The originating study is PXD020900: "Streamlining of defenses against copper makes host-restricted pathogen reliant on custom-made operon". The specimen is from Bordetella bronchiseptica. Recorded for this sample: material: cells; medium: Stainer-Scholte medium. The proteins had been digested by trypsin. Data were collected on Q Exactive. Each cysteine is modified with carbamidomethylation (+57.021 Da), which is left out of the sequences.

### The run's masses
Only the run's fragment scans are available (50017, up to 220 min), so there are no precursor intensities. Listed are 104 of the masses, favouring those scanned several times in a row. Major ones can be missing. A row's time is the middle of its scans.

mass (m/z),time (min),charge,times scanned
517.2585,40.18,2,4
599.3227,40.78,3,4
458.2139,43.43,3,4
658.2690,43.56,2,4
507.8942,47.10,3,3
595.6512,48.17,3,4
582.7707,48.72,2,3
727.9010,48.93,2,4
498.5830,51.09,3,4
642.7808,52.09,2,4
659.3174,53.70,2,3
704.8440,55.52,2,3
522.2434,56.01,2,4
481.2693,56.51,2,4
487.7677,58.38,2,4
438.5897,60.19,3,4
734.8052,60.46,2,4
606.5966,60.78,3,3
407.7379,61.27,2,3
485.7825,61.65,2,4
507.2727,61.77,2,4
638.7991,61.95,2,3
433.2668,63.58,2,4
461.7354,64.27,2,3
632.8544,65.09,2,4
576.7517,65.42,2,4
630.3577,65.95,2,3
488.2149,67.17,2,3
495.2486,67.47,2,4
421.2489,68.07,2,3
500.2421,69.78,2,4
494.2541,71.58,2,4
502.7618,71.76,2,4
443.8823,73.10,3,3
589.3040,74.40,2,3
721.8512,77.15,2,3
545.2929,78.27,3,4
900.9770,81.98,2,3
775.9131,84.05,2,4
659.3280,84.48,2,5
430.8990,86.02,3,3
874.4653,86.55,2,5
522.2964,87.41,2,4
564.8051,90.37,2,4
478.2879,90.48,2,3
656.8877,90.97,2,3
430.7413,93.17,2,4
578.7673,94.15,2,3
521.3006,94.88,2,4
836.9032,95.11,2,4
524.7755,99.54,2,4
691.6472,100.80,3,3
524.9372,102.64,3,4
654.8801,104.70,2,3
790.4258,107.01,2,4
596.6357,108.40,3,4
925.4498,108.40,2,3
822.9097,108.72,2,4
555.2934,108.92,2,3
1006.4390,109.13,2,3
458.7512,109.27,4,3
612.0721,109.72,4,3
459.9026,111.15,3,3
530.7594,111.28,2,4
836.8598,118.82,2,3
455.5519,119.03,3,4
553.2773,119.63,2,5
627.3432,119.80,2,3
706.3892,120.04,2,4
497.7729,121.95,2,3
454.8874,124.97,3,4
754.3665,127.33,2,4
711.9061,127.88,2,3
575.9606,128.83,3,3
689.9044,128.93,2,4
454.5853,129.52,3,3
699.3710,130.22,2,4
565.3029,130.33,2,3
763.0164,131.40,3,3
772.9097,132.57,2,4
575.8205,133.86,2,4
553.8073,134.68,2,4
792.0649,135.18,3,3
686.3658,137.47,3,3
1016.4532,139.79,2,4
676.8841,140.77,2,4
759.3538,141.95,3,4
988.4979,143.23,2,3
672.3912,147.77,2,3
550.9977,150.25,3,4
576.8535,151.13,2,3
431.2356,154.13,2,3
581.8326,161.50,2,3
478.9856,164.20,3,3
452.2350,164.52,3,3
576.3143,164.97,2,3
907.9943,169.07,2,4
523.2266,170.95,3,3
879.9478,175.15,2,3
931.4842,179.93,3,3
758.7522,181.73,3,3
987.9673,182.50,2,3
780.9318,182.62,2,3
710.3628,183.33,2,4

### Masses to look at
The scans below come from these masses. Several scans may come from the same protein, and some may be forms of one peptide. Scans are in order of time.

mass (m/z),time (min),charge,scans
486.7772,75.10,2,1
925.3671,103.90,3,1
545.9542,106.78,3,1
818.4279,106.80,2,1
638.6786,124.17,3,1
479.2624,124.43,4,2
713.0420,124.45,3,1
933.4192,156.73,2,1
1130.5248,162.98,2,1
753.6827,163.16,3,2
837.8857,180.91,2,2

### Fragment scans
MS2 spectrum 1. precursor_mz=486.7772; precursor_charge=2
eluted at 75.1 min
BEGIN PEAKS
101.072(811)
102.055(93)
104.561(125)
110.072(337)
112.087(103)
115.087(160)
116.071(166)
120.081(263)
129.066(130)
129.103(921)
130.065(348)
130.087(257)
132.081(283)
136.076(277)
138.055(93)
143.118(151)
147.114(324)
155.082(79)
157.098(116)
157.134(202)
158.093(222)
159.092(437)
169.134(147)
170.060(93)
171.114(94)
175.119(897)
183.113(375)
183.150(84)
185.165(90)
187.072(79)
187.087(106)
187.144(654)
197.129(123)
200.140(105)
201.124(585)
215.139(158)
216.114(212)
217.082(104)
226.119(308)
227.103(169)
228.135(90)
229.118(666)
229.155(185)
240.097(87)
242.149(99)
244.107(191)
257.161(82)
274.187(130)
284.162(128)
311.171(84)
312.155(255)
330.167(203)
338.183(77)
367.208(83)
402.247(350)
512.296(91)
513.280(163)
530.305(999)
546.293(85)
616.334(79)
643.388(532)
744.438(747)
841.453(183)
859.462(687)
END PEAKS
Possible sequences:
#1 LDTLQQVR - almost certain, 99%
Source protein: Biotin synthase (bioB, Q7WMQ3)
Ions assigned: y1 175.119, y2 274.187, y3 402.247, y4 530.305, y5 643.388, y6 744.438, y7 859.462, b2 229.118, b3 330.167, y1-NH3 158.093, y2-NH3 257.161, y4-H2O 512.296, y4-NH3 513.280, y7-H2O 841.453, b3-H2O 312.155, a2 201.124, int(TL-CO) 187.144, int(TL-H2O) 197.129, int(QV-CO) 200.140, int(TL) 215.139, int(DT) 217.082, int(QV) 228.135, int(LQ) 242.149, imm Q 101.072, imm R-NH3 112.087

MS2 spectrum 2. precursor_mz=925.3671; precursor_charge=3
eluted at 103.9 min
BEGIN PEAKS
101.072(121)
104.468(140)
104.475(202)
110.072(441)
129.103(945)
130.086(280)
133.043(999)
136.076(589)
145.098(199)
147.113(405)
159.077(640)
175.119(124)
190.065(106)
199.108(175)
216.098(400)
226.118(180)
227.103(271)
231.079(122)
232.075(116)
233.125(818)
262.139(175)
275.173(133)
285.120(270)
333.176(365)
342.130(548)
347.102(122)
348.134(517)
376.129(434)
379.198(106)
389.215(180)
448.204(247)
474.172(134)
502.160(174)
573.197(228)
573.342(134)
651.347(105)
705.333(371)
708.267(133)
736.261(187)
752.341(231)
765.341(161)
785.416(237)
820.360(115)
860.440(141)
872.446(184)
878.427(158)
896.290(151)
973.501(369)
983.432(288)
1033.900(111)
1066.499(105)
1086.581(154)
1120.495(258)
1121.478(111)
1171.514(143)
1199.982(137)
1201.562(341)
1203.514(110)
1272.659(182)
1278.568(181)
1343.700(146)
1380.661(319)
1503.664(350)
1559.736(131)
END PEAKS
Possible sequences:
#1 TGGCPEDCAYCPQSAHYDTGVDADK - almost certain, 99%
Source protein: Biotin synthase (bioB, Q7WMQ3)
Ions assigned: y1 147.113, y2 262.139, y3 333.176, y4 448.204, y7 705.333, y8 820.360, y9 983.432, y10 1120.495, y12 1278.568, y14 1503.664, y14 2+ 752.341, y21 2+ 1199.982, b2 159.077, b3 216.098, b4 376.129, y1-H2O 129.103, y1-NH3 130.086, a4 348.134, int(PED) 342.130, int(DCA) 347.102, int(CPED) 502.160, int(PEDCA) 573.197, int(PEDCAY) 736.261, imm Q 101.072, imm H 110.072, imm C(cam) 133.043, imm Y 136.076

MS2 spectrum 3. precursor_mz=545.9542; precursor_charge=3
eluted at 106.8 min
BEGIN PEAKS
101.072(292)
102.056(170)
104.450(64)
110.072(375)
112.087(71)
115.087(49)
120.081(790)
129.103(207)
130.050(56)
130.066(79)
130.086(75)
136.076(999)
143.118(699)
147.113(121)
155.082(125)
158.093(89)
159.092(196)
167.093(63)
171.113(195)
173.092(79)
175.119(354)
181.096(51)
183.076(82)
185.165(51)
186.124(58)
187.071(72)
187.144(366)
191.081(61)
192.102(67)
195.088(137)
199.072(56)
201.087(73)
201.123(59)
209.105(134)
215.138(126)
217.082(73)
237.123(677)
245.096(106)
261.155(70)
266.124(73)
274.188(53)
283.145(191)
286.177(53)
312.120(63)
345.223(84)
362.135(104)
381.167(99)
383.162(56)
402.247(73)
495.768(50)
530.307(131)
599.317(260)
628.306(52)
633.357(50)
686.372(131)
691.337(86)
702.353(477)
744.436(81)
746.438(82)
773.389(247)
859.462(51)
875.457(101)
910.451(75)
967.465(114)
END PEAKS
Compared with scan 1, the neutral mass is about 663.30 Da heavier. Shared peaks include that scan's y1, y2, y3, y4, y6 and y7.
Possible sequences:
#1 TYQDRLDTLQQVR - almost certain, 99%
Source protein: Biotin synthase (bioB, Q7WMQ3)
Ions assigned: y1 175.119, y2 274.188, y3 402.247, y4 530.307, y6 744.436, y7 859.462, y11 2+ 686.372, y1-NH3 158.093, a2 237.123, imm Q 101.072, imm R-NH3 112.087, imm Y 136.076

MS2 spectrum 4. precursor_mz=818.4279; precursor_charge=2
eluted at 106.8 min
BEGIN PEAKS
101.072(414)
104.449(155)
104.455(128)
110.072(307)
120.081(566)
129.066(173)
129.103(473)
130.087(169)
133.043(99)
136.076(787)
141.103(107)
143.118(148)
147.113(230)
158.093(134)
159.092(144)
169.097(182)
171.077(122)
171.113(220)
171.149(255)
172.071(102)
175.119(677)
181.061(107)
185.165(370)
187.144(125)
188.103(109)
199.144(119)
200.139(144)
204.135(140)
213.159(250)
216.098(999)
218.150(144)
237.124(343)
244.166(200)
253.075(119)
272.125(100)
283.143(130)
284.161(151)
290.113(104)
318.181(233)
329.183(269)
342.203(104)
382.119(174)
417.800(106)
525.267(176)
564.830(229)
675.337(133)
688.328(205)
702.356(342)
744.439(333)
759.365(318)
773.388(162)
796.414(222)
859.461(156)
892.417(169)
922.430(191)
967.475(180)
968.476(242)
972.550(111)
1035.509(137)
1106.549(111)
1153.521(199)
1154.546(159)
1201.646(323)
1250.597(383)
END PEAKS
Same neutral mass as scan 3, in a different charge state and at about the same time. Recurring here: that scan's y1, y6 and y7.
Possible sequences:
#1 TYQDRLDTLQQVR - almost certain, 99%
Source protein: Biotin synthase (bioB, Q7WMQ3)
Ions assigned: y1 175.119, y6 744.439, y7 859.461, y8 972.550, y9 2+ 564.830, b7 892.417, b9 1106.549, y1-NH3 158.093, a2 237.124, imm Q 101.072, imm Y 136.076
Likely interfering peptide: AVFYWGHAPNSQTR, 2+, precursor 817.40. Ions: b2 171.113, b3 318.181, y6 702.356, y7 773.388, y9 967.475

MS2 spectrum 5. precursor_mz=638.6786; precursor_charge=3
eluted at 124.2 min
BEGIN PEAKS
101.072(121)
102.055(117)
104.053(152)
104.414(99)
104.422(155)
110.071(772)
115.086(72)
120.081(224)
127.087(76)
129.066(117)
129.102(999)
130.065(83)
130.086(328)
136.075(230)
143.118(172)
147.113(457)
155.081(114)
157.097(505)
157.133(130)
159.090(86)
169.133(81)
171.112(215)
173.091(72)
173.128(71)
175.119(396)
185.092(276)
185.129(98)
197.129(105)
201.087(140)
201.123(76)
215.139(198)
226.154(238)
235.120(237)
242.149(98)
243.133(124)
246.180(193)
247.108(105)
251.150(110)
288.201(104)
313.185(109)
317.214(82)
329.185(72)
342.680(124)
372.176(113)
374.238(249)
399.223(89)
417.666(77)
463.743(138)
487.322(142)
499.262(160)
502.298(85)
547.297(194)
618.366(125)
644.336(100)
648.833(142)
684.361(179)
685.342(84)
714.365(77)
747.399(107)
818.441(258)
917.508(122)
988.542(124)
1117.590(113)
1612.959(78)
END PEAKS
Possible sequences:
#1 SPKPHHLEAVAEMIGAVK - almost certain, 99%
Source protein: Biotin synthase (bioB, Q7WMQ3)
Ions assigned: y1 147.113, y2 246.180, y3 317.214, y4 374.238, y5 487.322, y6 618.366, y7 747.399, y8 818.441, y9 917.508, y10 988.542, y11 1117.590, b2 185.092, b3 313.185, b3 2+ 157.097, b5 547.297, b6 684.361, b6 2+ 342.680, b7 2+ 399.223, b8 2+ 463.743, b9 2+ 499.262, b12 2+ 648.833, b13 2+ 714.365, y1-H2O 129.102, y1-NH3 130.086, int(GA-CO) 101.072, int(GA) 129.066, int(AV-CO) 143.118, int(AV) 171.112, int(EA-CO) 173.091, int(EA) 201.087, int(LE-CO) 215.139, int(PK) 226.154, int(PH) 235.120, int(AVA) 242.149, int(LE) 243.133, int(HL) 251.150, int(PHH) 372.176, int(PHHLEA) 685.342, imm E 102.055, imm M 104.053, imm H 110.071

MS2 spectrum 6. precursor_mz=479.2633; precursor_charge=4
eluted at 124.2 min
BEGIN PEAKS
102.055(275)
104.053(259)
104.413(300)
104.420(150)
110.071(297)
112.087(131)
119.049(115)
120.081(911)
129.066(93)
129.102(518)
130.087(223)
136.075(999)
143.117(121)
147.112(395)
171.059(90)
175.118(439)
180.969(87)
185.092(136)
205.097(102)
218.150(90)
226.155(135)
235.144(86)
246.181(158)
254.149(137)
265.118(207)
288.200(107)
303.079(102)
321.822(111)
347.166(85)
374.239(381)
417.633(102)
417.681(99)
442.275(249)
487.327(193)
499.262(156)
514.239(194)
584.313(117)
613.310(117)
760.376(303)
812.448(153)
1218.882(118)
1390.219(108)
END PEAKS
The same neutral mass as scan 5, at another charge and at about the same time. The peaks in common include that scan's b2, b9 2+, y1, y2, y4 and y5.
Possible sequences:
#1 SPKPHHLEAVAEMIGAVK - highly likely, 90%
Source protein: Biotin synthase (bioB, Q7WMQ3)
Ions assigned: y1 147.112, y2 246.181, y4 374.239, y5 487.327, b2 185.092, b9 2+ 499.262, b11 2+ 584.313, y1-H2O 129.102, y1-NH3 130.087, imm E 102.055, imm M 104.053, imm H 110.071

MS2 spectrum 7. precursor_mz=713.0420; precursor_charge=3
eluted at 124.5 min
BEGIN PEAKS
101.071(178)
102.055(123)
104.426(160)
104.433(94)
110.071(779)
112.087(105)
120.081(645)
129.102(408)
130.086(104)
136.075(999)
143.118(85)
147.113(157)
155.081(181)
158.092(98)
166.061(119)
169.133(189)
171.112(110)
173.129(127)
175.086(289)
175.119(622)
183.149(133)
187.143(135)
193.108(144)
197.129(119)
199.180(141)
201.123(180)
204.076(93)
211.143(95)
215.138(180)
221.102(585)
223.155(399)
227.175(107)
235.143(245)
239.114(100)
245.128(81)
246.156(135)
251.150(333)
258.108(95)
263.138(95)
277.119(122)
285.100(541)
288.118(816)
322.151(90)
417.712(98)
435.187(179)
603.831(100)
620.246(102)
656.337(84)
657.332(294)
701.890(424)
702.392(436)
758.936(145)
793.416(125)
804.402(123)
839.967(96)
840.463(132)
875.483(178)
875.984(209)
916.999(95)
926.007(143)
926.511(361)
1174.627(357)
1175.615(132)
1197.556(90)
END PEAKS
Possible sequences:
#1 M[+15.9949]HTAYIPVPTPVRPPSAER with an M+2 precursor - highly likely, 90%
Source protein: Biotin synthase (bioB, Q7WMQ3)
Ions assigned: y1 175.119, y6 656.337, y11 2+ 603.831, y13 2+ 701.890, y15 2+ 839.967, y16 2+ 875.483, y17 2+ 926.007, b2 285.100, b5 620.246, y1-NH3 158.092, y17-H2O 2+ 916.999, b2-CH4SO 221.102, b3-CH4SO 322.151, int(SAE) 288.118, imm E 102.055, imm H 110.071, imm R-NH3 112.087, imm Y 136.075, y13 2+ M+1 702.392, y15 2+ M+1 840.463, y16 2+ M+1 875.984, y17 2+ M+1 926.511

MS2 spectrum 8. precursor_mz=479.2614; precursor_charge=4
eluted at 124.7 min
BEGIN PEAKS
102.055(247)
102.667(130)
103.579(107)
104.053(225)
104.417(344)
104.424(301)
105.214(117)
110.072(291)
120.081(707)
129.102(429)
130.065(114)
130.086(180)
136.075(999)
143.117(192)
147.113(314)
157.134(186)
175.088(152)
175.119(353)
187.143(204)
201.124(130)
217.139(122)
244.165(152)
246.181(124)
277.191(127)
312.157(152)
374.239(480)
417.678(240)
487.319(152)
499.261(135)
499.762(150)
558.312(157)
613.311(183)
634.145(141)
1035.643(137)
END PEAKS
The same neutral mass as scan 5, in a different charge state. Recurring here: scan 5's b9 2+, y1, y2, y4 and y5.
Possible sequences:
#1 SPKPHHLEAVAEMIGAVK - highly likely, 90%
Source protein: Biotin synthase (bioB, Q7WMQ3)
Ions assigned: y1 147.113, y2 246.181, y4 374.239, y5 487.319, y5 2+ 244.165, b9 2+ 499.261, y1-H2O 129.102, y1-NH3 130.086, imm E 102.055, imm M 104.053, imm H 110.072, b9 2+ M+1 499.762

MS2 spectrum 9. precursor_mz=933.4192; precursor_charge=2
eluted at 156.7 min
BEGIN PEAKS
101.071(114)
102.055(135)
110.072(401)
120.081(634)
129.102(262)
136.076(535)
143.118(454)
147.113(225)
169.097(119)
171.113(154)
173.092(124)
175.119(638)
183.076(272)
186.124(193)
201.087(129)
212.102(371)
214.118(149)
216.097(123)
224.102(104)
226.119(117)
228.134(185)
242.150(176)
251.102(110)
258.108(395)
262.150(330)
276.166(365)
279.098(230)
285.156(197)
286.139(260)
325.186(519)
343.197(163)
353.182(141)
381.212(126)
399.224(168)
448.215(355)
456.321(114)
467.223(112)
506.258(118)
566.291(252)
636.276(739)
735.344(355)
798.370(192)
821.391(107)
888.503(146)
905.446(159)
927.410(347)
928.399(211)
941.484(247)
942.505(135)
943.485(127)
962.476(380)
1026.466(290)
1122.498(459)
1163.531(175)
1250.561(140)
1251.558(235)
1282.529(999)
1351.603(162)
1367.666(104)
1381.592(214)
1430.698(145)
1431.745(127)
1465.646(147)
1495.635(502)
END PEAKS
Possible sequences:
#1 EAGINVCCGGIVGMGESR - almost certain, 99%
Source protein: Biotin synthase (bioB, Q7WMQ3)
Ions assigned: y1 175.119, y2 262.150, y4 448.215, y6 636.276, y7 735.344, y9 905.446, y10 962.476, y11 1122.498, y12 1282.529, y13 1381.592, y14 1495.635, b2 201.087, b3 258.108, b2-H2O 183.076, b4-H2O 353.182, b5-H2O 467.223, b6-H2O 566.291, a1 102.055, a2 173.092, int(GI-CO) 143.118, int(GI) 171.113, int(NV-CO) 186.124, int(NV) 214.118, int(IN) 228.134, int(AGI) 242.150, int(GIN) 285.156

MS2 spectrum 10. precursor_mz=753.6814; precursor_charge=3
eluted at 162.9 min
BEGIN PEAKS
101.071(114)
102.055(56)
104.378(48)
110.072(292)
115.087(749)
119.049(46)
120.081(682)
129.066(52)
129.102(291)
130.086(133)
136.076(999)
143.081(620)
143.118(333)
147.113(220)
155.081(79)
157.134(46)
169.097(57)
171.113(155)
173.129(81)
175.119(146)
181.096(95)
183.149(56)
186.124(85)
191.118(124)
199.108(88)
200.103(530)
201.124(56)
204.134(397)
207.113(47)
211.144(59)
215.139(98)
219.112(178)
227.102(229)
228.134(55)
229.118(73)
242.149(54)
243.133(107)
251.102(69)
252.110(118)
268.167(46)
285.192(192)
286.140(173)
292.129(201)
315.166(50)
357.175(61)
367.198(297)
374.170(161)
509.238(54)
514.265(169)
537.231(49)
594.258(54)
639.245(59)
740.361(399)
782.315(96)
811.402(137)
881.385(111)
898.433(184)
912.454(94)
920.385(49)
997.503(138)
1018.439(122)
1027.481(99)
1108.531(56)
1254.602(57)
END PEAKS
Possible sequences:
#1 AAGLDYYNHNLDTAPEFYGK - almost certain, 99%
Source protein: Biotin synthase (bioB, Q7WMQ3)
Ions assigned: y1 147.113, y2 204.134, y3 367.198, y4 514.265, y6 740.361, y7 811.402, y8 912.454, y9 1027.481, y11 1254.602, b2 143.081, b3 200.103, y1-H2O 129.102, y1-NH3 130.086, y2-H2O 186.124, a2 115.087, int(AG-CO) 101.071, int(AG) 129.066, int(GL-CO) 143.118, int(AP) 169.097, int(GL) 171.113, int(PE-CO) 199.108, int(LD-CO) 201.124, int(PE) 227.102, int(NL) 228.134, int(LD) 229.118, int(AGL) 242.149, int(NH) 252.110, int(GLD) 286.140, int(AGLD) 357.175, int(PEF) 374.170, int(PEFY) 537.231, int(PEFYG) 594.258, imm E 102.055, imm H 110.072, imm F 120.081, imm Y 136.076

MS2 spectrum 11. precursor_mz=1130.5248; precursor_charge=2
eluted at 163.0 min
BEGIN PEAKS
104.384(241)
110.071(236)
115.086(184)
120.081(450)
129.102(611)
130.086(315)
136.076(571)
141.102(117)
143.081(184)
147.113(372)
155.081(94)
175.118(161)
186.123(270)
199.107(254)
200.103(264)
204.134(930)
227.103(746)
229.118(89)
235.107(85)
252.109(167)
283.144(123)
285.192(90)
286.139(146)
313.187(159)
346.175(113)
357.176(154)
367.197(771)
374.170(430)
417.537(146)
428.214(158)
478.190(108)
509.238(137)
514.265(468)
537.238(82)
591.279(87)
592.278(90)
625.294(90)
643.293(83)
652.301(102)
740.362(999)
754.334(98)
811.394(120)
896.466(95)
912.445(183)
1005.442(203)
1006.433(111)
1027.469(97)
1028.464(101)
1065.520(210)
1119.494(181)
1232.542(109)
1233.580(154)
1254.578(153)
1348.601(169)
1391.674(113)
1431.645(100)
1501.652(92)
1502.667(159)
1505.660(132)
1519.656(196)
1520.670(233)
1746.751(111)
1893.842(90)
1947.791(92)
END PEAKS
Possible sequences:
#1 AAGLDYYNHNLDTAPEFYGK with an M+1 precursor - highly likely, 95%
Source protein: Biotin synthase (bioB, Q7WMQ3)
Ions assigned: y1 147.113, y2 204.134, y3 367.197, y4 514.265, y6 740.362, y7 811.394, y8 912.445, y9 1027.469, b2 143.081, b3 200.103, b4 313.187, b5 428.214, b6 591.279, b7 754.334, b9 1005.442, b10 1119.494, b18 2+ 1028.464, y1-H2O 129.102, y1-NH3 130.086, y2-H2O 186.123, y5-H2O 625.294, b14-NH3 1502.667, a2 115.086, a4 285.192, int(PE-CO) 199.107, int(PE) 227.103, int(LD) 229.118, int(NH) 252.109, int(GLD) 286.139, int(AGLD) 357.176, int(PEF) 374.170, int(PEFY) 537.238, imm H 110.071, imm F 120.081, imm Y 136.076, b6 M+1 592.278

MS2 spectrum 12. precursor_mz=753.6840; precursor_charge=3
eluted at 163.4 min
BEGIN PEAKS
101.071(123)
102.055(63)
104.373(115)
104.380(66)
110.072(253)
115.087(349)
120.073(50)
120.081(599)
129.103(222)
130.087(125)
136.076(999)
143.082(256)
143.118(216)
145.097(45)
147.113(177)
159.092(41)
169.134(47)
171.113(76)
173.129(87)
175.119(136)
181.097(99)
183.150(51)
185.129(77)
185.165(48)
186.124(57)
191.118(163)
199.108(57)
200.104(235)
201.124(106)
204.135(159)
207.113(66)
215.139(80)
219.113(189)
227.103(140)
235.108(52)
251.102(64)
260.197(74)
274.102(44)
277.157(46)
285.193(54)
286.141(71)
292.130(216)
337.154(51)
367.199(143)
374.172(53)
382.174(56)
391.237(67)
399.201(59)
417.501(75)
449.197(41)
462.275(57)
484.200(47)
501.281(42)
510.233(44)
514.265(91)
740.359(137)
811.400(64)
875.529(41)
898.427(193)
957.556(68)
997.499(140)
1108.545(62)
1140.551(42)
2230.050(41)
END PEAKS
The same precursor as scan 10. Recurring here: scan 10's b2, b3, y1, y2, y3, y4, y6 and y7.
Possible sequences:
#1 AAGLDYYNHNLDTAPEFYGK - highly likely, 90%
Source protein: Biotin synthase (bioB, Q7WMQ3)
Ions assigned: y1 147.113, y2 204.135, y3 367.199, y4 514.265, y6 740.359, y7 811.400, y10 1140.551, b2 143.082, b3 200.104, y1-H2O 129.103, y1-NH3 130.087, y2-H2O 186.124, a2 115.087, int(GL-CO) 143.118, int(GL) 171.113, int(PE-CO) 199.108, int(PE) 227.103, int(GLD) 286.141, int(PEF) 374.172, imm E 102.055, imm H 110.072, imm F 120.081, imm Y 136.076

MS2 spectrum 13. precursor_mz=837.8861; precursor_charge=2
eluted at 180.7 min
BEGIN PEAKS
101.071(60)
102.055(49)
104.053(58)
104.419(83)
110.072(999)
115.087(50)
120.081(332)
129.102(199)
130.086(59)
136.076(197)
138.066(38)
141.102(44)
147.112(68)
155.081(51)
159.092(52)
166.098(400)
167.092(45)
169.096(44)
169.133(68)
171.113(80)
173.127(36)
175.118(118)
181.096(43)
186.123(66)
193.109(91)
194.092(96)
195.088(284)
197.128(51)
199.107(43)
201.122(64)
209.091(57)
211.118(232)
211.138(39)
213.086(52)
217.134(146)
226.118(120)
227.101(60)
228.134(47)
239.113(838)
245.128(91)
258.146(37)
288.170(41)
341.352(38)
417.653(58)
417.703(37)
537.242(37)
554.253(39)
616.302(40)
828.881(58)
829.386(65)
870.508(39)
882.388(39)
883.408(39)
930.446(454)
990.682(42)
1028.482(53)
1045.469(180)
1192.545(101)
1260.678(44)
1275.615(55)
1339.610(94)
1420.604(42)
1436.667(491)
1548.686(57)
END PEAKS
Possible sequences: not identified

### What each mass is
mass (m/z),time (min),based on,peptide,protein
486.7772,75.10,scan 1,LDTLQQVR,bioB
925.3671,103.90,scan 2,TGGCPEDCAYCPQSAHYDTGVDADK,bioB
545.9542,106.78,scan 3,TYQDRLDTLQQVR,bioB
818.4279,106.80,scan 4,TYQDRLDTLQQVR,bioB
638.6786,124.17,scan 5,SPKPHHLEAVAEMIGAVK,bioB
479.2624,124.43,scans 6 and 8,SPKPHHLEAVAEMIGAVK,bioB
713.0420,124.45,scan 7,M[+15.9949]HTAYIPVPTPVRPPSAER with an M+2 precursor,bioB
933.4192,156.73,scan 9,EAGINVCCGGIVGMGESR,bioB
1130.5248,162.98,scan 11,AAGLDYYNHNLDTAPEFYGK with an M+1 precursor,bioB
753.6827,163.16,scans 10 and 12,AAGLDYYNHNLDTAPEFYGK,bioB
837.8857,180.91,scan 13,not assigned,-

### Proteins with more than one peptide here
- Scans 1, 2, 3, 4, 5, 6, 7, 8, 9, 10, 11 and 12: 7 peptides of Biotin synthase (bioB, Q7WMQ3). These scans cover residues 1-19, 63-87, 117-134, 157-176 and 182-212 of its 335 residues.